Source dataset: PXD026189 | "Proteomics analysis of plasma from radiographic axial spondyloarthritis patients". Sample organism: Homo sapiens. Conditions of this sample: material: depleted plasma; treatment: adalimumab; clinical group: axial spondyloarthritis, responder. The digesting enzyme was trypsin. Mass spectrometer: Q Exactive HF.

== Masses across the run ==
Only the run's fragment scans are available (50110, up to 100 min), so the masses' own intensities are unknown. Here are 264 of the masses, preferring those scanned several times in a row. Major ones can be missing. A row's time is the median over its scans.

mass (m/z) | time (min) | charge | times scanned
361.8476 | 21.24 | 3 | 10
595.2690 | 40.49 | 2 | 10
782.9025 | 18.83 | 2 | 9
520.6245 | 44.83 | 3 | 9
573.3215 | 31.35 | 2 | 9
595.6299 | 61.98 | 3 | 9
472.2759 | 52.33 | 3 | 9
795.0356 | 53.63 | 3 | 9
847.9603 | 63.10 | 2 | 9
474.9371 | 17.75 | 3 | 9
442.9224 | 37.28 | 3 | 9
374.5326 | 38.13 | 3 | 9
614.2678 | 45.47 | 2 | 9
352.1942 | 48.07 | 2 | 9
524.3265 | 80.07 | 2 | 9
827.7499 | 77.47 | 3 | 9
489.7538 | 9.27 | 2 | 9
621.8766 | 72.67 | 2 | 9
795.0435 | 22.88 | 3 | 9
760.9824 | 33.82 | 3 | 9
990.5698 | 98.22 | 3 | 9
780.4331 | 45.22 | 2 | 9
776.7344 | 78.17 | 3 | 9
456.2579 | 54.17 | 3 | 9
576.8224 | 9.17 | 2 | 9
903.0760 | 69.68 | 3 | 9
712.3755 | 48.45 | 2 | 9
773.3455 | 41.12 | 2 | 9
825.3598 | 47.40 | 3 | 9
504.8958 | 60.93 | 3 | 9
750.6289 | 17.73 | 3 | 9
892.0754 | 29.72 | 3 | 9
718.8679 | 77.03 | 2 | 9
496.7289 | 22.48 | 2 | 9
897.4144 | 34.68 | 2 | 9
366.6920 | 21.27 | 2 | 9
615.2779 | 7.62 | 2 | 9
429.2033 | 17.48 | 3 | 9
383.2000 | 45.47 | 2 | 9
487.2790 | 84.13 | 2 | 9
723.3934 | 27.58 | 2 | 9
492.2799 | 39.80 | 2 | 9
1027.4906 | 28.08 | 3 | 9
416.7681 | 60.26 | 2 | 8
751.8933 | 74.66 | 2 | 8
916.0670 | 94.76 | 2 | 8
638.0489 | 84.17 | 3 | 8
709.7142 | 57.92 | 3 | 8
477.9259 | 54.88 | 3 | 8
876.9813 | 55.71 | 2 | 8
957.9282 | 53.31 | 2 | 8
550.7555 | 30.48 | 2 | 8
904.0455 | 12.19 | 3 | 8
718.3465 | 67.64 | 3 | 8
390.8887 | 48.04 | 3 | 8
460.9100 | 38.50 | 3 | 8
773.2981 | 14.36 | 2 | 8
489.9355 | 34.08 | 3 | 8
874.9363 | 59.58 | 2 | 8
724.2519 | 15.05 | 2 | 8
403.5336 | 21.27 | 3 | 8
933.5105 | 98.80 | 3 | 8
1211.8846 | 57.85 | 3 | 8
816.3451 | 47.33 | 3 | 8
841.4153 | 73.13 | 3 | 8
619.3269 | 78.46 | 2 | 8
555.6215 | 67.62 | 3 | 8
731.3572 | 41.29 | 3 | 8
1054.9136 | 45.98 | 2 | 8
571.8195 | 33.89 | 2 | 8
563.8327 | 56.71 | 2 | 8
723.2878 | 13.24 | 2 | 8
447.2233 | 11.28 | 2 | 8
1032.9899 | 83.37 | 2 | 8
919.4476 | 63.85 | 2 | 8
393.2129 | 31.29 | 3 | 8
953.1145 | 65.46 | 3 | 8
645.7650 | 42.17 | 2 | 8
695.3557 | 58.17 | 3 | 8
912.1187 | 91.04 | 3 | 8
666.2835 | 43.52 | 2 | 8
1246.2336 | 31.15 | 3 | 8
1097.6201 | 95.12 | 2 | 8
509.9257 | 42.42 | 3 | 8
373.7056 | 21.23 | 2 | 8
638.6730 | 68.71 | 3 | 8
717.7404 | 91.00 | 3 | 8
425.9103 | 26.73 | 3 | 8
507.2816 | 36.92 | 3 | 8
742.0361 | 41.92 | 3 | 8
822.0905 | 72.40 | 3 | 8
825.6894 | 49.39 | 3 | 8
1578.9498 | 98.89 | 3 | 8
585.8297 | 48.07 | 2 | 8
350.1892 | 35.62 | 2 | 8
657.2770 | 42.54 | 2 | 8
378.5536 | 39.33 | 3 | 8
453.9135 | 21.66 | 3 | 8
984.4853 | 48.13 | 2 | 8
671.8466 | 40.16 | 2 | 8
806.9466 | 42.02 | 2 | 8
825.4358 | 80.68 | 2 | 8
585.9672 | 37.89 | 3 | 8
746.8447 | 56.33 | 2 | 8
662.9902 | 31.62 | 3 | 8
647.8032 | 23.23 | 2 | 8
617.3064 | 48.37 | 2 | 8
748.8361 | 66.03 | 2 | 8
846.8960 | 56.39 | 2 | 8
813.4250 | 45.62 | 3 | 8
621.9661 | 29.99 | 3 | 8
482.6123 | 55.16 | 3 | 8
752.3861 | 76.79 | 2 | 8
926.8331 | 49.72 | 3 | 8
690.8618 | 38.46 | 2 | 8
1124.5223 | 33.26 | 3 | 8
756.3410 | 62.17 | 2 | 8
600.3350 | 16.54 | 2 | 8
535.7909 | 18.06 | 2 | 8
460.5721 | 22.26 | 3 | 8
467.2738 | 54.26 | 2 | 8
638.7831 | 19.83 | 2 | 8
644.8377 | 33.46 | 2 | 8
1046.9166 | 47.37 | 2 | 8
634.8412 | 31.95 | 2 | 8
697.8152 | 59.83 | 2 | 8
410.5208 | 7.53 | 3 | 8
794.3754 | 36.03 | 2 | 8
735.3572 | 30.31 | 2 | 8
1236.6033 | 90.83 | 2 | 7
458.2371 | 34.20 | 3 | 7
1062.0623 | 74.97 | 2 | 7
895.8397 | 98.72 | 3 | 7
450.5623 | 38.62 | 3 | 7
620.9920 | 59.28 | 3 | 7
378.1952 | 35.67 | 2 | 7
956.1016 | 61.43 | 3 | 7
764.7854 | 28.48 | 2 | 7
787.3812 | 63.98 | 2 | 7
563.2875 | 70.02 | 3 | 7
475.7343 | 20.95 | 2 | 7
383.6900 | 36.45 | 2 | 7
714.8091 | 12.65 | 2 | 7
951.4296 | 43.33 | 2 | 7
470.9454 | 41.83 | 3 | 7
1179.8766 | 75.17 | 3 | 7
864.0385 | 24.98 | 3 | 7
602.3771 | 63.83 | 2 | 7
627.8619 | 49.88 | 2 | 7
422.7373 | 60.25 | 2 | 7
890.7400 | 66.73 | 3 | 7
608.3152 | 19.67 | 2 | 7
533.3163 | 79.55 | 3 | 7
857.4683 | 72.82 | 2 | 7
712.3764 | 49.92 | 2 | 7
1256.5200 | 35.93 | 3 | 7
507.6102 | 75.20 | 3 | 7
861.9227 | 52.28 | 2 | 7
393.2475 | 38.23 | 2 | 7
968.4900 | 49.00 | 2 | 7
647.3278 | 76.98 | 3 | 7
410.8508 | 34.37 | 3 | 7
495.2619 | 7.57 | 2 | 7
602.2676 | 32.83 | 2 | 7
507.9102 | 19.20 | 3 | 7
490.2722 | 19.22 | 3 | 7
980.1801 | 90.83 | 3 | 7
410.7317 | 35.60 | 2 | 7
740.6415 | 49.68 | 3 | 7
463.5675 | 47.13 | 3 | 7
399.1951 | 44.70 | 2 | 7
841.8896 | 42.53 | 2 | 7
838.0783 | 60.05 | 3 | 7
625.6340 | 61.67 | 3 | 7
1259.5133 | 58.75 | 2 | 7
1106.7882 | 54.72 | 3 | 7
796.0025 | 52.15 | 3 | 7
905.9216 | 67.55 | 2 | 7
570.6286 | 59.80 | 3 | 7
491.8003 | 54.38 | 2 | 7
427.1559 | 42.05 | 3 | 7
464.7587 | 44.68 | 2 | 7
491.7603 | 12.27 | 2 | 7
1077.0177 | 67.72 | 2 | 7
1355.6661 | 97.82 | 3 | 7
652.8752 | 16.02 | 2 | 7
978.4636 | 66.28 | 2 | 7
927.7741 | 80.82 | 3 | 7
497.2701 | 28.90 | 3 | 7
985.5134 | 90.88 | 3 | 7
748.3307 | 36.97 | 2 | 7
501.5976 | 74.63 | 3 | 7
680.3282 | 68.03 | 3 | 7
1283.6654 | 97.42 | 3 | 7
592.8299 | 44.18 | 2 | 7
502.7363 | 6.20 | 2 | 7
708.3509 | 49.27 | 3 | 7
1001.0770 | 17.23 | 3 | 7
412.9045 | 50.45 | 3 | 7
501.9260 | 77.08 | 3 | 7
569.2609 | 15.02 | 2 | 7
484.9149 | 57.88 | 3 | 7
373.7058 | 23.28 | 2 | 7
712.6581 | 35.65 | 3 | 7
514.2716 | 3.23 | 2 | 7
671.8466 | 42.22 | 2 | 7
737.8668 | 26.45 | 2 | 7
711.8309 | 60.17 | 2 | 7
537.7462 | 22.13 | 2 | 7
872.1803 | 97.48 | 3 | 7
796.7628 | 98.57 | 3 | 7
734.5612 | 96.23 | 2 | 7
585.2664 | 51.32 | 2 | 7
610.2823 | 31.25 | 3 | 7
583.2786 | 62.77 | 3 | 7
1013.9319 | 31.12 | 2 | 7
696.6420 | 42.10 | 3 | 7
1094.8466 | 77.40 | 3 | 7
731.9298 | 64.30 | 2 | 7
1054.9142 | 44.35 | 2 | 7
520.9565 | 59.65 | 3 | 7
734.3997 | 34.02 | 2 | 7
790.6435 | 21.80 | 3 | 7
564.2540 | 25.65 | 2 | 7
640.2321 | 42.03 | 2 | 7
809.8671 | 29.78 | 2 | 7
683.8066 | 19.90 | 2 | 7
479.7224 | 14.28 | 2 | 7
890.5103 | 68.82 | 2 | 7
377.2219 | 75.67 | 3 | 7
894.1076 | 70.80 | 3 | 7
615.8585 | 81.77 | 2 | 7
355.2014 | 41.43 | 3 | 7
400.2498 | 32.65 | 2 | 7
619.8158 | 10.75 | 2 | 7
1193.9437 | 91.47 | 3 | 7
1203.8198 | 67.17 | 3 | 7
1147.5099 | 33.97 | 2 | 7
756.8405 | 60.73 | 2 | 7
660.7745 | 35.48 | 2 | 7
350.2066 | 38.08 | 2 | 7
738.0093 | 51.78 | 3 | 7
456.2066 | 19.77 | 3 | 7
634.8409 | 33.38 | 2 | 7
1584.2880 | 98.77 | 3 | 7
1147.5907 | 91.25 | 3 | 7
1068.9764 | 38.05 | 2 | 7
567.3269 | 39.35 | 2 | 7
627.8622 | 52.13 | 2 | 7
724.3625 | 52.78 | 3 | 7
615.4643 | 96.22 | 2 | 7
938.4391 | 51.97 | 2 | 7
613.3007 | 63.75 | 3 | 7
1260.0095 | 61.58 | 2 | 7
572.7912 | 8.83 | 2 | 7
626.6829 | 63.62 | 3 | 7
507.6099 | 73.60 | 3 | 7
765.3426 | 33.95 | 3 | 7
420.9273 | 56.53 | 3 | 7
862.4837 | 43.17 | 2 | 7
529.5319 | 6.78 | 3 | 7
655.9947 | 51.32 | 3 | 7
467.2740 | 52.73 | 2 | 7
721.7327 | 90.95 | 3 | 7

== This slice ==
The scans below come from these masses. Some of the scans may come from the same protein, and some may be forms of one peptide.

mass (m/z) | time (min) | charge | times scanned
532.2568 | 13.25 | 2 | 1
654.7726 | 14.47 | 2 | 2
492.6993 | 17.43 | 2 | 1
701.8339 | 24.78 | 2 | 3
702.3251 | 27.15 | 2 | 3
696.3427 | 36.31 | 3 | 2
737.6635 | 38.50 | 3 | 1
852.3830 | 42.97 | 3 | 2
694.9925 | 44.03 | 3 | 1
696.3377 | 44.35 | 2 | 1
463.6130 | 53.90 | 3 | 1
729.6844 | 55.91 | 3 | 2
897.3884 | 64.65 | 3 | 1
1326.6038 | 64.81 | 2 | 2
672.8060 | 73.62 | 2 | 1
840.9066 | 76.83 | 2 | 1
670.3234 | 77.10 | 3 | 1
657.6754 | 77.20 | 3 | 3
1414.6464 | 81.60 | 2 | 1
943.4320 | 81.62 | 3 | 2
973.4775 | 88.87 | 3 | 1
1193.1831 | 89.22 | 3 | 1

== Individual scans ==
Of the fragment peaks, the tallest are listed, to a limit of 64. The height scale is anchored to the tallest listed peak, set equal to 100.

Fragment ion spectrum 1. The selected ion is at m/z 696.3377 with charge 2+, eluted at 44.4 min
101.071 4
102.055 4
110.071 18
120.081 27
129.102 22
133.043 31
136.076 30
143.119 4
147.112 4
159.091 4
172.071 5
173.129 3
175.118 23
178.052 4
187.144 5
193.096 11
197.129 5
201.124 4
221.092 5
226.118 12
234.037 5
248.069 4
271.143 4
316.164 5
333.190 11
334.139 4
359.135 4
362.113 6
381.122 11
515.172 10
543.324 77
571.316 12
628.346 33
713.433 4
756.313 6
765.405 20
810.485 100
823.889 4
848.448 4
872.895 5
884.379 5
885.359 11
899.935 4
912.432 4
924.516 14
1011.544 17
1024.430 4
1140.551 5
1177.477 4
Matched peaks: 133.043 -> imm(C(cam)), 136.076 -> imm(Y), 175.118 -> y1, 193.096 -> a2, 221.092 -> b2, 248.069 -> int C[Carbamidomethyl]S, 316.164 -> y3-NH3, 333.190 -> y3, 362.113 -> int C[Carbamidomethyl]SN, 381.122 -> b3, 543.324 -> y5, 713.433 -> y7, 810.485 -> y8, 924.516 -> y9, 1011.544 -> y10
Hits:
#1 GYC[Carbamidomethyl]SNPGIPIGTR (very high)
From: Complement factor B (CFB, P00751)

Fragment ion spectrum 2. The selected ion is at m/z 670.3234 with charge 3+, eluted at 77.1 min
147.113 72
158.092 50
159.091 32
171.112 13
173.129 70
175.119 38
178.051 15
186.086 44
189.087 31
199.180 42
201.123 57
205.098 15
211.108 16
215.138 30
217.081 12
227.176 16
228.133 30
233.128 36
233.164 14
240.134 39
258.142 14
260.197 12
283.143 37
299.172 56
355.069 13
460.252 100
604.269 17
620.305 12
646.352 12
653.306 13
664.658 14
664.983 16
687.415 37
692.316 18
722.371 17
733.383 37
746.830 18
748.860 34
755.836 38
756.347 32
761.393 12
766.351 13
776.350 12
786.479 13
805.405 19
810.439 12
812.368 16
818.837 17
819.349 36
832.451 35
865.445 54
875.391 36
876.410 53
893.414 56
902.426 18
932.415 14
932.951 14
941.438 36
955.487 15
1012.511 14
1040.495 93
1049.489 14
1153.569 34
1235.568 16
Matched peaks: none made
Hits: none found

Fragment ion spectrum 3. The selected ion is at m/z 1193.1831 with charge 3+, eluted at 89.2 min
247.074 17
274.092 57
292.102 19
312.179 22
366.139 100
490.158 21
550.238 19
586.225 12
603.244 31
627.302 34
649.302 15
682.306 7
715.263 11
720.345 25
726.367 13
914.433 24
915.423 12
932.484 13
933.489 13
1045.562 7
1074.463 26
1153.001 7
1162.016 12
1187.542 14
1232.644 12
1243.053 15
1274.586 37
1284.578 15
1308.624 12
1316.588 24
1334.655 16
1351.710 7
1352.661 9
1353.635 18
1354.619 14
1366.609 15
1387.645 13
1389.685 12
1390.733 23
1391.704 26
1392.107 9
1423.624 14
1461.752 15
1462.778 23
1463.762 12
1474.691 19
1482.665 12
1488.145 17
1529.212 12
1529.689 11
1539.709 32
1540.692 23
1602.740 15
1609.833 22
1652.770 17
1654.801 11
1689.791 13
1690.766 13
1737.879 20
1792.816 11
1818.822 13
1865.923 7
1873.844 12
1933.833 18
Matched peaks: 247.074 -> b2, 312.179 -> y2, 490.158 -> b4, 586.225 -> b5-NH3, 603.244 -> b5, 627.302 -> y4, 715.263 -> b6-NH3, 726.367 -> y5, 914.433 -> y7, 1074.463 -> y8, 1153.001 -> y19-NH3^2, 1187.542 -> y9, 1243.053 -> y20^2, 1274.586 -> y10, 1284.578 -> y21-CH4SO^2, 1316.588 -> y21^2, 1387.645 -> y11, 1423.624 -> y23^2, 1474.691 -> y12, 1488.145 -> y24^2, 1602.740 -> y13, 1689.791 -> y14, 1818.822 -> y15, 1933.833 -> y16
Hits:
#1 DMENLEDVFYQM[Oxidation]IDESQSLSLC[Carbamidomethyl]GMVWEHR (very high)
From: Complement factor B (CFB, P00751)

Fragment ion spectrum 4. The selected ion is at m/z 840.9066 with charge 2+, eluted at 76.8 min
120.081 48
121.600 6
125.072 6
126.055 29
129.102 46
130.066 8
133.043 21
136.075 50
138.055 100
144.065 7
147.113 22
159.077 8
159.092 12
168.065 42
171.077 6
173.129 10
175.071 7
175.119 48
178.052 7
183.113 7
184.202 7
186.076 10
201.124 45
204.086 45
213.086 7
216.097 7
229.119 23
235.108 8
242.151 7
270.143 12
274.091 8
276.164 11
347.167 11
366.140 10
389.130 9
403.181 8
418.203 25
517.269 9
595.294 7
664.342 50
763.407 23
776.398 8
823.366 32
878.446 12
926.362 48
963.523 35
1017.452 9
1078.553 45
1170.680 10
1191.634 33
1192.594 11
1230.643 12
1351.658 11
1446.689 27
Matched peaks: 120.081 -> imm(F), 133.043 -> imm(C(cam)), 159.077 -> b2, 175.119 -> y1, 216.097 -> b3, 347.167 -> y3, 418.203 -> y4, 517.269 -> y5, 664.342 -> y6, 763.407 -> y7, 963.523 -> y9, 1078.553 -> y10, 1191.634 -> y11, 1351.658 -> y12
Hits:
#1 SAGNC[Carbamidomethyl]LDSLVFVAGDR (very high)
From: Complement C1s subcomponent (C1S, P09871)

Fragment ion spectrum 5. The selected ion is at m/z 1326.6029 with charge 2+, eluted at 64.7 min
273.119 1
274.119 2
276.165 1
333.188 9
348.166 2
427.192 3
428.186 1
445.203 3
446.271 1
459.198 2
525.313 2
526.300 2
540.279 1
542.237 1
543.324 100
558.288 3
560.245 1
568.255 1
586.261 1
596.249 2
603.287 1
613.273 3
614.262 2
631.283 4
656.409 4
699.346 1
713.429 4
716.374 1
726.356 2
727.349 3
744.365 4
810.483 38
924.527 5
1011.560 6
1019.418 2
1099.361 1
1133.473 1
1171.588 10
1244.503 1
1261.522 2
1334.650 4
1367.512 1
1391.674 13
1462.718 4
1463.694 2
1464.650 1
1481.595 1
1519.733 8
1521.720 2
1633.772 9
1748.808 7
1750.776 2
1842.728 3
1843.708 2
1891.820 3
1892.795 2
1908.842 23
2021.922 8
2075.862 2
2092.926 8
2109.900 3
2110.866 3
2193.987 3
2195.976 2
Relative to scan 1, the neutral mass is about 1260.53 Da heavier. Recurring here: that scan's y3, y5, y7, y8, y9 and y10. Shifted by that mass: that scan's b2 to 1481.595 (b14 here).
Matched peaks: 273.119 -> int SGQ, 274.119 -> b2, 276.165 -> y2, 333.188 -> y3, 446.271 -> y4, 459.198 -> b4, 525.313 -> y5-H2O, 526.300 -> y5-NH3, 542.237 -> b5-H2O, 543.324 -> y5, 560.245 -> b5, 603.287 -> a6, 613.273 -> b6-H2O, 614.262 -> b6-NH3, 631.283 -> b6, 656.409 -> y6, 713.429 -> y7, 716.374 -> a7, 726.356 -> b7-H2O, 727.349 -> b7-NH3, 744.365 -> b7, 810.483 -> y8, 924.527 -> y9, 1011.560 -> y10, 1019.418 -> b9, 1133.473 -> b10, 1171.588 -> y11, 1244.503 -> b12-NH3, 1261.522 -> b12, 1334.650 -> y12, 1391.674 -> y13, 1462.718 -> y14, 1481.595 -> b14, 1519.733 -> y15, 1633.772 -> y16, 1748.808 -> y17, 1842.728 -> b17, 1891.820 -> y18-NH3, 1908.842 -> y18, 2021.922 -> y19, 2092.926 -> y20, 2109.900 -> b20, 2193.987 -> y21
Hits:
#1 WSGQTAIC[Carbamidomethyl]DNGAGYC[Carbamidomethyl]SNPGIPIGTR (very high)
From: Complement factor B (CFB, P00751)

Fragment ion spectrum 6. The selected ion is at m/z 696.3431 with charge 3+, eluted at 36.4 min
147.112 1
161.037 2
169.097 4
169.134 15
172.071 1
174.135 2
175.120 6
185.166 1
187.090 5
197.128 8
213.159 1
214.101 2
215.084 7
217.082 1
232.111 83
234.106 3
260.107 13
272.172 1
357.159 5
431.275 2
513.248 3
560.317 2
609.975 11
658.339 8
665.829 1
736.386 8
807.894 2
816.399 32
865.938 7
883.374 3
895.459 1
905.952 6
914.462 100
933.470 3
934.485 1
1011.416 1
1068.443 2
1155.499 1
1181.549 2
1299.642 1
Matched peaks: 169.134 -> int VP-CO, 175.120 -> y1, 197.128 -> int VP, 232.111 -> a2, 260.107 -> b2, 357.159 -> b3, 431.275 -> y3, 513.248 -> b9^2, 560.317 -> y4, 609.975 -> y15^3, 658.339 -> y10^2, 736.386 -> y12^2, 807.894 -> y13-NH3^2, 816.399 -> y13^2, 865.938 -> y14^2, 905.952 -> y15-NH3^2, 914.462 -> y15^2, 933.470 -> y7
Hits:
#1 C[Carbamidomethyl]VPVC[Carbamidomethyl]GVPREPFEEKQR (very high)
From: Complement C1s subcomponent (C1S, P09871)

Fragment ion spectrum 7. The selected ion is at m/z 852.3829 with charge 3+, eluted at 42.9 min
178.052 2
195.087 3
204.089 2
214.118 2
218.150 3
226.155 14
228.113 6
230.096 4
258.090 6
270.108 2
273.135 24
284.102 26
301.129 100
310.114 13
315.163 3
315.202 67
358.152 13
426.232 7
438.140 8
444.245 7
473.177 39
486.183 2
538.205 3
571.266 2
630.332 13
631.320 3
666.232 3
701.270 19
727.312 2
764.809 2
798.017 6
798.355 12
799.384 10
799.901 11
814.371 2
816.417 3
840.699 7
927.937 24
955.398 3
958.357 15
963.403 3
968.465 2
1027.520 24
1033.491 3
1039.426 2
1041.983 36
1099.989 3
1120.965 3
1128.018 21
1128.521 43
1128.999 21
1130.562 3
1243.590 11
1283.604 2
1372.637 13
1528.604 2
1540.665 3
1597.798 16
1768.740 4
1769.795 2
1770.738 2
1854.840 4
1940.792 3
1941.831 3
Matched peaks: 195.087 -> int HG, 218.150 -> y2, 226.155 -> int PK, 230.096 -> int PC[Carbamidomethyl]-CO, 258.090 -> int PC[Carbamidomethyl], 270.108 -> int GDP, 273.135 -> a2, 301.129 -> b2, 310.114 -> int HGD, 315.202 -> y3, 358.152 -> b3, 426.232 -> y4-H2O, 444.245 -> y4, 473.177 -> b4, 486.183 -> int PMPC[Carbamidomethyl], 630.332 -> y5, 701.270 -> b6, 727.312 -> int PC[Carbamidomethyl]PKED, 764.809 -> b13^2, 799.384 -> y14^2, 816.417 -> y7, 927.937 -> y16^2, 958.357 -> b8, 963.403 -> b17^2, 1027.520 -> y9, 1033.491 -> y18-NH3^2, 1041.983 -> y18^2, 1120.965 -> b19^2, 1128.018 -> y20^2, 1128.521 -> y20^2+i, 1243.590 -> y11, 1372.637 -> y12, 1528.604 -> b13, 1597.798 -> y14, 1854.840 -> y16
Hits:
#1 YHGDPMPC[Carbamidomethyl]PKEDTPNSVWEPAK (very high)
From: Complement C1s subcomponent (C1S, P09871)

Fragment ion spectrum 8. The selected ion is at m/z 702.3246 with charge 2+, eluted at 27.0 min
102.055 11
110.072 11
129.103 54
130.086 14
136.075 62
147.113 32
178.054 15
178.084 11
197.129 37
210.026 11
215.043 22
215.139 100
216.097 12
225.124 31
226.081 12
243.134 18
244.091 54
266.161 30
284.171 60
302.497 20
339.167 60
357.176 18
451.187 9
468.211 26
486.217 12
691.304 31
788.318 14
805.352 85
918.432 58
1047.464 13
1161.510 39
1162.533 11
Matched peaks: 102.055 -> a1, 110.072 -> imm(H), 129.103 -> y1-H2O, 130.086 -> y1-NH3, 136.075 -> imm(Y), 147.113 -> y1, 215.139 -> a2, 216.097 -> int NE-CO, 225.124 -> b2-H2O, 226.081 -> int NE-H2O, 243.134 -> b2, 244.091 -> int NE, 266.161 -> y2-H2O, 284.171 -> y2, 339.167 -> b3-H2O, 357.176 -> b3, 468.211 -> b4-H2O, 486.217 -> b4, 691.304 -> y5, 788.318 -> y6-NH3, 805.352 -> y6, 918.432 -> y7, 1047.464 -> y8, 1161.510 -> y9
Hits:
#1 Q[Deamidated]LNEINYEDHK (very high)
From: Complement factor B (CFB, P00751)

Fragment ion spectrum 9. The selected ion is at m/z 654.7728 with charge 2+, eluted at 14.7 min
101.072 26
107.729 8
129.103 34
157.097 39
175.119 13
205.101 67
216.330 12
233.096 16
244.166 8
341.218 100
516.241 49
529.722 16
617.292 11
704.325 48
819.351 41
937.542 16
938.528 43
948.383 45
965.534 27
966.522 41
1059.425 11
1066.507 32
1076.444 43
Matched peaks: 101.072 -> imm(Q), 205.101 -> a2, 233.096 -> b2, 516.241 -> y4, 529.722 -> y9-H2O^2, 617.292 -> y5, 704.325 -> y6, 819.351 -> y7, 948.383 -> y8, 1059.425 -> y9-NH3, 1076.444 -> y9
Hits:
#1 TMQEN[Deamidated]STPRED (very high)
From: Complement C1s subcomponent (C1S, P09871)

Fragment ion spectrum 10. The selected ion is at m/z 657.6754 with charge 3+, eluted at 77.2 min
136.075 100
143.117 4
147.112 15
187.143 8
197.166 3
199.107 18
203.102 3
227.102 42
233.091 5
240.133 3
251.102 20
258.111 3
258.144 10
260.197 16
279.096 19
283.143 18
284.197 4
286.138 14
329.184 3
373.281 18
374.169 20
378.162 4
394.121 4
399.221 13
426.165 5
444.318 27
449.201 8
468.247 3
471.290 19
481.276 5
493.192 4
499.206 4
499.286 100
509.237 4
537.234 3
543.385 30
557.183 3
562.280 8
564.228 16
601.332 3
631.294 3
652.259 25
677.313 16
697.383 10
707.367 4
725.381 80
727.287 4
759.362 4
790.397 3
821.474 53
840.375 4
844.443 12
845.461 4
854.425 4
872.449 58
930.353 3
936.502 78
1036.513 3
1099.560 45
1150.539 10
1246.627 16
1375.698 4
Matched peaks: 136.075 -> imm(Y), 147.112 -> y1, 187.143 -> y3^2, 199.107 -> int PE-CO, 227.102 -> int PE, 240.133 -> b2-H2O, 251.102 -> int YD-CO, 258.144 -> b2, 260.197 -> y2, 279.096 -> int YD, 284.197 -> int VAL, 286.138 -> int DVA, 329.184 -> b3, 373.281 -> y3, 374.169 -> int PEF, 378.162 -> int YDV, 394.121 -> int DYD, 399.221 -> int DVAL, 426.165 -> int FYD, 444.318 -> y4, 449.201 -> int YDVA, 471.290 -> a5, 481.276 -> b5-H2O, 493.192 -> int DYDV, 499.286 -> b5, 537.234 -> int PEFY, 543.385 -> y5, 557.183 -> int YDYD, 652.259 -> int PEFYD, 697.383 -> a7, 707.367 -> b7-H2O, 725.381 -> b7, 821.474 -> y7, 872.449 -> b8, 936.502 -> y8, 1099.560 -> y9, 1150.539 -> b10, 1246.627 -> y10
Hits:
#1 KEAGIPEFYDYDVALIK (very high)
From: Complement factor B (CFB, P00751)

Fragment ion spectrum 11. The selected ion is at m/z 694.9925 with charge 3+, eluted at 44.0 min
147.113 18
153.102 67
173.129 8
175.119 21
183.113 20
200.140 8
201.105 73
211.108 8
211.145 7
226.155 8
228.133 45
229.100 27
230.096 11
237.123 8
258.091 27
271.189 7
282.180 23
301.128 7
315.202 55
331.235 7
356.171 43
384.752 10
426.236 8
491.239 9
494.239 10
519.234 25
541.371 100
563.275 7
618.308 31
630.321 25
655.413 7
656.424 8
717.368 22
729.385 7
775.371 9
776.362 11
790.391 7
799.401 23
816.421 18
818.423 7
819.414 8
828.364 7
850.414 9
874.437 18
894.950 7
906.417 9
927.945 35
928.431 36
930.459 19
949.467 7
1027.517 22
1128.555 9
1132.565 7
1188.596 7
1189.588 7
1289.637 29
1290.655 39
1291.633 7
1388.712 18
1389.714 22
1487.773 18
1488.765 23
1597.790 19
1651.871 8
Against scan 7, this peptide measures about 472.17 Da lighter. Shared peaks include that scan's y3, y5, y7, y9, y14, y14^2 and y16^2. Moved by the same mass: that scan's b6 to 229.100 (b2 here).
Matched peaks: 147.113 -> y1, 200.140 -> y2-H2O, 201.105 -> a2, 229.100 -> b2, 315.202 -> y3, 356.171 -> b6^2, 426.236 -> y4-H2O, 630.321 -> y5, 729.385 -> y6, 790.391 -> y14-H2O^2, 799.401 -> y14^2, 816.421 -> y7, 927.945 -> y16^2, 930.459 -> y8, 1027.517 -> y9, 1128.555 -> y10, 1597.790 -> y14
Hits:
#1 PMPC[Carbamidomethyl]PKEDTPNSVWEPAK (very high)
From: Complement C1s subcomponent (C1S, P09871)

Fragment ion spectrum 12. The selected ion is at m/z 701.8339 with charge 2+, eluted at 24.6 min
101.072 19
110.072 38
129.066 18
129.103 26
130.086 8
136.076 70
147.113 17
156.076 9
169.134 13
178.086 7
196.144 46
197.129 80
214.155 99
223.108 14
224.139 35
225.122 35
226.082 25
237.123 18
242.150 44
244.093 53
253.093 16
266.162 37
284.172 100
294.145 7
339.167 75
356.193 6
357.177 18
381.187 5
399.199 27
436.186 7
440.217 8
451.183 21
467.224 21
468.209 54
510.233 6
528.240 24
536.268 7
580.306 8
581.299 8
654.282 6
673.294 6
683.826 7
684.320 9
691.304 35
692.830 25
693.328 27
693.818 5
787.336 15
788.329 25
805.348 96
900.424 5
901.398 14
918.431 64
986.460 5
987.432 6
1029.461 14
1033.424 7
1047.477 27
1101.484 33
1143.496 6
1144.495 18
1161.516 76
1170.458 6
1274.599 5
Against scan 8, this peptide measures about 0.98 Da lighter. Shared peaks include scan 8's y1, y2, y5, y6, y7, y8 and y9. Shifted by that mass: that scan's b2 to 242.150, b3 to 356.193.
Matched peaks: 101.072 -> a1, 110.072 -> imm(H), 129.103 -> y1-H2O, 130.086 -> y1-NH3, 136.076 -> imm(Y), 147.113 -> y1, 214.155 -> a2, 224.139 -> b2-H2O, 225.122 -> b2-NH3, 226.082 -> int NE-H2O, 242.150 -> b2, 244.093 -> int NE, 253.093 -> int DH, 266.162 -> y2-H2O, 284.172 -> y2, 339.167 -> b3-NH3, 356.193 -> b3, 357.177 -> int LNE, 381.187 -> y3-H2O, 399.199 -> y3, 467.224 -> b4-H2O, 468.209 -> b4-NH3, 510.233 -> y4-H2O, 528.240 -> y4, 580.306 -> b5-H2O, 581.299 -> b5-NH3, 673.294 -> y5-H2O, 691.304 -> y5, 692.830 -> precursor-H2O^2, 693.328 -> precursor-H2O^2+i, 787.336 -> y6-H2O, 805.348 -> y6, 900.424 -> y7-H2O, 901.398 -> y7-NH3, 918.431 -> y7, 986.460 -> b8-H2O, 1029.461 -> y8-H2O, 1047.477 -> y8, 1101.484 -> b9-H2O, 1143.496 -> y9-H2O, 1144.495 -> y9-NH3, 1161.516 -> y9, 1274.599 -> y10
Hits:
#1 QLNEINYEDHK (very high)
From: Complement factor B (CFB, P00751)

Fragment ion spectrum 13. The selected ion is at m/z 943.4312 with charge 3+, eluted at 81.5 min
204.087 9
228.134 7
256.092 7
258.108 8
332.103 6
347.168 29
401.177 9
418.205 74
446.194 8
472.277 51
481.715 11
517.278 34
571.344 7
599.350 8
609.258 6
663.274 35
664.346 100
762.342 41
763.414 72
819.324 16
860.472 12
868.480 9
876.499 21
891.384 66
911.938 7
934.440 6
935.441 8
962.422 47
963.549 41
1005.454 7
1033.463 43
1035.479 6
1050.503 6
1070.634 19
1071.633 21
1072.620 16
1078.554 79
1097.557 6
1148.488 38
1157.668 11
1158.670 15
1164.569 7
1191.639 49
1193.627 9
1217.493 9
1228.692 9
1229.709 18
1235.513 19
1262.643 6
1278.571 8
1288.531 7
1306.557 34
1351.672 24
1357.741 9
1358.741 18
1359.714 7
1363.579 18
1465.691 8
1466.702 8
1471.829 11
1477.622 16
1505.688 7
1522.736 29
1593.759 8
Relative to scan 4, the neutral mass is about 1147.47 Da heavier. Shared peaks include that scan's y3, y4, y5, y6, y7, y10, y11 and y12. Moved by the same mass: scan 4's b2 to 1306.557 (b12 here), b3 to 1363.579 (b13 here).
Matched peaks: 228.134 -> int VAG, 258.108 -> int AAD, 332.103 -> int GNC[Carbamidomethyl], 347.168 -> y3, 401.177 -> b3, 418.205 -> y4, 446.194 -> b7^2, 481.715 -> b8^2, 517.278 -> y5, 609.258 -> b11-H2O^2, 663.274 -> b5, 664.346 -> y6, 762.342 -> b6, 763.414 -> y7, 819.324 -> b15^2, 876.499 -> y8, 891.384 -> b7, 962.422 -> b8, 1033.463 -> b9, 1078.554 -> y10, 1148.488 -> b10, 1191.639 -> y11, 1235.513 -> b11, 1306.557 -> b12, 1351.672 -> y12, 1363.579 -> b13, 1477.622 -> b14, 1522.736 -> y14, 1593.759 -> y15
Hits:
#1 REDFDVEAADSAGNC[Carbamidomethyl]LDSLVFVAGDR (very high)
From: Complement C1s subcomponent (C1S, P09871)

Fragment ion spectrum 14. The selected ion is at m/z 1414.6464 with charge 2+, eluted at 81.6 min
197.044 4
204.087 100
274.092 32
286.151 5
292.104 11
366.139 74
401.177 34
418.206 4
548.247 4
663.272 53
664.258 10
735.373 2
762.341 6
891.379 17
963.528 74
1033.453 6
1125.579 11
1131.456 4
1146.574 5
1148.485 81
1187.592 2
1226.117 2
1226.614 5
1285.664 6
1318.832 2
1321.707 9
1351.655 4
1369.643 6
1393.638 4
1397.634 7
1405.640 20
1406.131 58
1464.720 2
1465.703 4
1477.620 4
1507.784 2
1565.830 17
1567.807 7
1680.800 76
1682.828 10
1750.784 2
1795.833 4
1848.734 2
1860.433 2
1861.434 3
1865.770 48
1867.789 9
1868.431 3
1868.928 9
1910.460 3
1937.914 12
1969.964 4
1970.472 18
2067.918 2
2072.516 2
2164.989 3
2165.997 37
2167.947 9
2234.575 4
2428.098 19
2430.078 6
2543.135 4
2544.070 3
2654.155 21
The same neutral mass as scan 13, in a different charge state and at about the same time. Recurring here: scan 13's b5, b6, b7, b9, b10, b14, y4 and y12.
Matched peaks: 286.151 -> b2, 401.177 -> b3, 418.206 -> y4, 548.247 -> b4, 663.272 -> b5, 762.341 -> b6, 891.379 -> b7, 963.528 -> y9, 1033.453 -> b9, 1131.456 -> b10-NH3, 1148.485 -> b10, 1351.655 -> y12, 1405.640 -> precursor-H2O^2, 1406.131 -> precursor-NH3^2, 1465.703 -> y13, 1477.620 -> b14, 1680.800 -> y16, 1795.833 -> y17, 1848.734 -> b17-NH3, 1865.770 -> b17, 1937.914 -> y19, 2165.997 -> y21, 2428.098 -> y23, 2543.135 -> y24, 2654.155 -> b25
Hits:
#1 REDFDVEAADSAGNC[Carbamidomethyl]LDSLVFVAGDR (very high)
From: Complement C1s subcomponent (C1S, P09871)

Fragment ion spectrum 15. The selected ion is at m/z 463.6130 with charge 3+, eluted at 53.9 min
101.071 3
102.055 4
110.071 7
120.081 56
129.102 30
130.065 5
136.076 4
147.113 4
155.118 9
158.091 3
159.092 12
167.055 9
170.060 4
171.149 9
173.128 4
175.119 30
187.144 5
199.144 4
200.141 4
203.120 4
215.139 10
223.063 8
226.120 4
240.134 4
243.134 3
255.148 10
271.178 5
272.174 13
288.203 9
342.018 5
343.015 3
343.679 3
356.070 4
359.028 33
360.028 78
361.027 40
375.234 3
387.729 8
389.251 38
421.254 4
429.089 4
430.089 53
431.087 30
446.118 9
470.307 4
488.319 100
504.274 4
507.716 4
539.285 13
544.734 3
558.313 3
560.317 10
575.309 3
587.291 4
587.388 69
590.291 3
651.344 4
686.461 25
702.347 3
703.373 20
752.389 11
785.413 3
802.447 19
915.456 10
Matched peaks: 101.071 -> imm(Q), 102.055 -> imm(E), 120.081 -> imm(F), 158.091 -> y1-NH3, 171.149 -> int VV-CO, 175.119 -> y1, 199.144 -> int VV, 215.139 -> a2, 243.134 -> b2, 271.178 -> y2-NH3, 288.203 -> y2, 343.679 -> b6-NH3^2, 389.251 -> y3, 470.307 -> y4-H2O, 488.319 -> y4, 587.388 -> y5, 686.461 -> y6, 703.373 -> b6, 785.413 -> b7-NH3, 802.447 -> b7
Hits:
#1 LEKGFQVVVTLR (very high)
From: Complement C1s subcomponent (C1S, P09871)

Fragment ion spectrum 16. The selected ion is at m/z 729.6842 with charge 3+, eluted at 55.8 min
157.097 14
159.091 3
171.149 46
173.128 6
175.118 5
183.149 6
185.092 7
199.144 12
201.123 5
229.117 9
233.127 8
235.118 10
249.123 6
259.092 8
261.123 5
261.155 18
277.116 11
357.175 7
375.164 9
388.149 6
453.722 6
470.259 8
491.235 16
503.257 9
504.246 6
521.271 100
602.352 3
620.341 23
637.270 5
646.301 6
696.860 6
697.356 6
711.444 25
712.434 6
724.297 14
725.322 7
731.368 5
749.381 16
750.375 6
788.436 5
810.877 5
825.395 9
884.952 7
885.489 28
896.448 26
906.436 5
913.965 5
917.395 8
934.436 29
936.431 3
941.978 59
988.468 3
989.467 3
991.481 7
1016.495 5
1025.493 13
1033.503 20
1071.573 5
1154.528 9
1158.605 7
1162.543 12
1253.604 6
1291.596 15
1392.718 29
Matched peaks: 157.097 -> int SP-CO, 185.092 -> int SP, 201.123 -> int VE-CO, 229.117 -> int VE, 233.127 -> int PY-CO, 235.118 -> int PH, 249.123 -> int EF-CO, 259.092 -> int EE, 261.123 -> int PY, 261.155 -> y2, 277.116 -> int EF, 375.164 -> int PYN, 503.257 -> y4-H2O, 504.246 -> y4-NH3, 521.271 -> y4, 620.341 -> y5, 637.270 -> b6, 646.301 -> b12^2, 724.297 -> b7, 749.381 -> y6, 896.448 -> y7, 906.436 -> a9, 934.436 -> b9, 1025.493 -> y8, 1033.503 -> b10, 1154.528 -> y9, 1162.543 -> b11, 1253.604 -> y10, 1291.596 -> b12
Hits:
#1 SSNNPHSPIVEEFQ[Deamidated]VPYNK (very high)
From: Complement C1s subcomponent (C1S, P09871)

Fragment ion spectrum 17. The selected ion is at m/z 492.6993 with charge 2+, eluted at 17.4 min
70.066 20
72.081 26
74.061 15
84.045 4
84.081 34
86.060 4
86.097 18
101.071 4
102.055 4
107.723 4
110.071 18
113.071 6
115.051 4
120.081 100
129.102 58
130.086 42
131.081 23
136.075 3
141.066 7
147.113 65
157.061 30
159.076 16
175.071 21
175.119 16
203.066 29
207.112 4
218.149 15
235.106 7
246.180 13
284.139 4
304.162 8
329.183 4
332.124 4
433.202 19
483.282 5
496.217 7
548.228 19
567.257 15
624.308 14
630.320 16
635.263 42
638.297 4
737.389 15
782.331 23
Matched peaks: 84.045 -> imm(E-H2O), 102.055 -> imm(E), 120.081 -> imm(F), 175.071 -> a2, 175.119 -> y1, 203.066 -> b2, 304.162 -> y2, 332.124 -> b3-H2O, 433.202 -> y3, 548.228 -> y4, 635.263 -> y5, 782.331 -> y6
Hits:
#1 SDFSN[Deamidated]EER (very high)
From: Complement C1s subcomponent (C1S, P09871) (or a close relative)

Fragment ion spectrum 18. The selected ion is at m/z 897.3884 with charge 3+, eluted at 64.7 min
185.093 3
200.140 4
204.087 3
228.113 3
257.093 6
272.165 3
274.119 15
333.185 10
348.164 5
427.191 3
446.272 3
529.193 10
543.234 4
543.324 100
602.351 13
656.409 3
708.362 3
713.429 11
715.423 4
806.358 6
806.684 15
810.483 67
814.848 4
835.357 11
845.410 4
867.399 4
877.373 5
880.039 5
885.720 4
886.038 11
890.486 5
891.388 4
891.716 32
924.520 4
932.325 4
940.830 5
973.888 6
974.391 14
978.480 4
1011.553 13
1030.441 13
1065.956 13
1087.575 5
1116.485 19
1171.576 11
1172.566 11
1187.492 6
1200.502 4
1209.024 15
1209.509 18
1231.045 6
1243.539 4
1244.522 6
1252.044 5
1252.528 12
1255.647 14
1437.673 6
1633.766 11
Against scan 5, this peptide measures about 37.95 Da heavier. Shared peaks include that scan's y5, y6, y7, y8, y9, y10, y11 and y16.
Matched peaks: 272.165 -> y5^2, 274.119 -> b2, 333.185 -> y3, 446.272 -> y4, 543.324 -> y5, 656.409 -> y6, 713.429 -> y7, 810.483 -> y8, 835.357 -> y24^3, 891.388 -> precursor-H2O^3, 891.716 -> precursor-NH3^3, 924.520 -> y9, 973.888 -> y18^2, 1011.553 -> y10, 1030.441 -> y19^2, 1065.956 -> y20^2, 1116.485 -> y21^2, 1171.576 -> y11, 1200.502 -> y23-NH3^2, 1209.024 -> y23^2, 1243.539 -> y24-H2O^2, 1252.528 -> y24^2, 1633.766 -> y16
Hits:
#1 WSGQTAIC[Carbamidomethyl]DNGAGYC[Carbamidomethyl]SNPGIPIGTR, carrying a potassium ion in place of a proton (+37.956 Da) at an undetermined site (high)
From: Complement factor B (CFB, P00751)

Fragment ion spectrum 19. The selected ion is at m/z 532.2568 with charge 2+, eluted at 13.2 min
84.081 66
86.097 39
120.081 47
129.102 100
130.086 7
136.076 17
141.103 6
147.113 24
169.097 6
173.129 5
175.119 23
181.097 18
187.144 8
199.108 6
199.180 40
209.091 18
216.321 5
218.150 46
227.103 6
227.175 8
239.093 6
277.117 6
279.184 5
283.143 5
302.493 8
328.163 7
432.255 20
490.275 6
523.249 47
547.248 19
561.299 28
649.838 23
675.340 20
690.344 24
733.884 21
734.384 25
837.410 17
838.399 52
Matched peaks: 84.081 -> imm(K-NH3), 120.081 -> imm(F), 175.119 -> y1, 199.108 -> a2, 209.091 -> b2-H2O, 227.103 -> b2, 432.255 -> y3, 523.249 -> precursor-H2O^2, 561.299 -> y4, 690.344 -> y5, 837.410 -> y6
Hits:
#1 EPFEEKQ[Deamidated]R (high)
From: Complement C1s subcomponent (C1S, P09871)

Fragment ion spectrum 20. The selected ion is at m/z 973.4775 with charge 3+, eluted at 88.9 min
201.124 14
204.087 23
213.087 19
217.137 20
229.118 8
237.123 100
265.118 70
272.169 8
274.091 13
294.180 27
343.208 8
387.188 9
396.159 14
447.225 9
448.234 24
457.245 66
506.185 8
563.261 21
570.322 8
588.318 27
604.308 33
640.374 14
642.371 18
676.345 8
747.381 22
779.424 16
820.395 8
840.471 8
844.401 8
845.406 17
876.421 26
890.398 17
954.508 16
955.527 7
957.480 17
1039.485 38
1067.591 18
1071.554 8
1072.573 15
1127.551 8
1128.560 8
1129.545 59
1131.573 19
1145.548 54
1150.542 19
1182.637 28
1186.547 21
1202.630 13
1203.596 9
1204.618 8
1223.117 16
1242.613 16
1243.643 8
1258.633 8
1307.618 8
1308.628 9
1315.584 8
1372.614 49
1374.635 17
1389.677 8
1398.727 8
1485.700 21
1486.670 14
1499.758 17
Matched peaks: none made
Hits: no peptide assigned

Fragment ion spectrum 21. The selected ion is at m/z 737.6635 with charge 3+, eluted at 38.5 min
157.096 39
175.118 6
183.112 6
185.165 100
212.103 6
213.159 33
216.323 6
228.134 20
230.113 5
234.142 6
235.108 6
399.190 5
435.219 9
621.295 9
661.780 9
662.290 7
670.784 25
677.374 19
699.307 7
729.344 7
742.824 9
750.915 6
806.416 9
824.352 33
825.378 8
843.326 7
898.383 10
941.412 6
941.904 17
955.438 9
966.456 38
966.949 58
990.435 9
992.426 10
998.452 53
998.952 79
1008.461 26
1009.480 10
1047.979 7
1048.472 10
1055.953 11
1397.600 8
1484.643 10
Matched peaks: 157.096 -> b2, 212.103 -> int GAT-H2O, 228.134 -> b3, 230.113 -> int GAT, 234.142 -> y2, 435.219 -> y4, 621.295 -> y5, 699.307 -> y12^2, 742.824 -> y13^2, 806.416 -> y7, 824.352 -> y14^2, 941.412 -> y16^2, 1008.461 -> y9, 1055.953 -> y19^2, 1397.600 -> y12, 1484.643 -> y13
Hits:
#1 VGATSFYSTC[Carbamidomethyl]QSN[Deamidated]GKWSNSK picked at isotope +1 (moderate)
From: Complement C1s subcomponent (C1S, P09871), if the peptide is right

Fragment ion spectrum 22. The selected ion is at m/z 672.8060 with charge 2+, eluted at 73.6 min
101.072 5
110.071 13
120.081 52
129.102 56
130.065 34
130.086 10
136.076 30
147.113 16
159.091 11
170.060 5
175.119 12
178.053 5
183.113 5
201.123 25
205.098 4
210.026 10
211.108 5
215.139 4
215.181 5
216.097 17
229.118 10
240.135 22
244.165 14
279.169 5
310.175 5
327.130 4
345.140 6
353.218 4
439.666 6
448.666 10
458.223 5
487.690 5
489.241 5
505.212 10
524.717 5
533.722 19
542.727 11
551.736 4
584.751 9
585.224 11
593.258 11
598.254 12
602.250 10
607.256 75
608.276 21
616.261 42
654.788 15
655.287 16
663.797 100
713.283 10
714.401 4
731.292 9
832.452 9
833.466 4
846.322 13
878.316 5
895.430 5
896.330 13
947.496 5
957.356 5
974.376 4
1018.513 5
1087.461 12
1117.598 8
Matched peaks: 120.081 -> imm(F), 240.135 -> b2-H2O, 279.169 -> y2, 353.218 -> b3-H2O, 439.666 -> b7-H2O^2, 448.666 -> b7^2, 505.212 -> b8^2, 524.717 -> b9-H2O^2, 533.722 -> b9^2, 598.254 -> b10-H2O^2, 602.250 -> y5, 607.256 -> b10^2, 608.276 -> y10^2, 663.797 -> precursor-H2O^2, 713.283 -> y6-H2O, 731.292 -> y6, 846.322 -> y7, 878.316 -> b7-H2O, 896.330 -> b7, 957.356 -> y8-NH3, 974.376 -> y8, 1087.461 -> y9
Hits:
#1 EKLQDEDLGFL plus a potassium ion in place of a proton (+37.956 Da), site not determined (high)
From: Complement factor B (CFB, P00751)

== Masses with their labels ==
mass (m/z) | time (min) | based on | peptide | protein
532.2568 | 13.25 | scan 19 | EPFEEKQ[Deamidated]R | C1S
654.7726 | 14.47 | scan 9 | TMQEN[Deamidated]STPRED | C1S
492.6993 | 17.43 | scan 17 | SDFSN[Deamidated]EER | C1S (or a close relative)
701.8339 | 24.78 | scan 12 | QLNEINYEDHK | CFB
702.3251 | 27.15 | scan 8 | Q[Deamidated]LNEINYEDHK | CFB
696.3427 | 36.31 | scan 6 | C[Carbamidomethyl]VPVC[Carbamidomethyl]GVPREPFEEKQR | C1S
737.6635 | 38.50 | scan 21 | VGATSFYSTC[Carbamidomethyl]QSN[Deamidated]GKWSNSK picked at isotope +1 (uncertain) | C1S, if the peptide is right
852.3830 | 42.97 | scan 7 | YHGDPMPC[Carbamidomethyl]PKEDTPNSVWEPAK | C1S
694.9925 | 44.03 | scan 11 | PMPC[Carbamidomethyl]PKEDTPNSVWEPAK | C1S
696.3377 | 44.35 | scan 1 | GYC[Carbamidomethyl]SNPGIPIGTR | CFB
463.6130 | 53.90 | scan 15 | LEKGFQVVVTLR | C1S
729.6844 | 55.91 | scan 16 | SSNNPHSPIVEEFQ[Deamidated]VPYNK | C1S
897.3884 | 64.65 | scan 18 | WSGQTAIC[Carbamidomethyl]DNGAGYC[Carbamidomethyl]SNPGIPIGTR + a potassium ion in place of a proton (+37.956 Da) (site open) | CFB
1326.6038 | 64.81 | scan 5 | WSGQTAIC[Carbamidomethyl]DNGAGYC[Carbamidomethyl]SNPGIPIGTR | CFB
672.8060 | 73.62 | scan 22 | EKLQDEDLGFL with a potassium ion in place of a proton (+37.956 Da) (unlocalised) | CFB
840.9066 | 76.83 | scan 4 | SAGNC[Carbamidomethyl]LDSLVFVAGDR | C1S
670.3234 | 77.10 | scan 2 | not assigned | -
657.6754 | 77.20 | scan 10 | KEAGIPEFYDYDVALIK | CFB
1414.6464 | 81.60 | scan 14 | REDFDVEAADSAGNC[Carbamidomethyl]LDSLVFVAGDR | C1S
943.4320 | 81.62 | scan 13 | REDFDVEAADSAGNC[Carbamidomethyl]LDSLVFVAGDR | C1S
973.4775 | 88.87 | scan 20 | not assigned | -
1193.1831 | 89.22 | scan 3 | DMENLEDVFYQM[Oxidation]IDESQSLSLC[Carbamidomethyl]GMVWEHR | CFB

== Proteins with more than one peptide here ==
- Scans 1, 3, 5, 8, 10, 12, 18 and 22: 6 peptides of Complement factor B (CFB, P00751). These scans cover residues 151-175, 338-348, 457-485, 565-581 and 754-764 of its 764 residues.
- Scans 4, 6, 7, 9, 11, 13, 14, 15, 16, 17 and 19: 10 peptides of Complement C1s subcomponent (C1S, P09871). These scans cover residues 87-105, 112-119, 208-245, 287-308, 421-437 and 678-688 of its 688 residues. 1 of the peptides could also come from a close relative. Scan 21 may belong here too.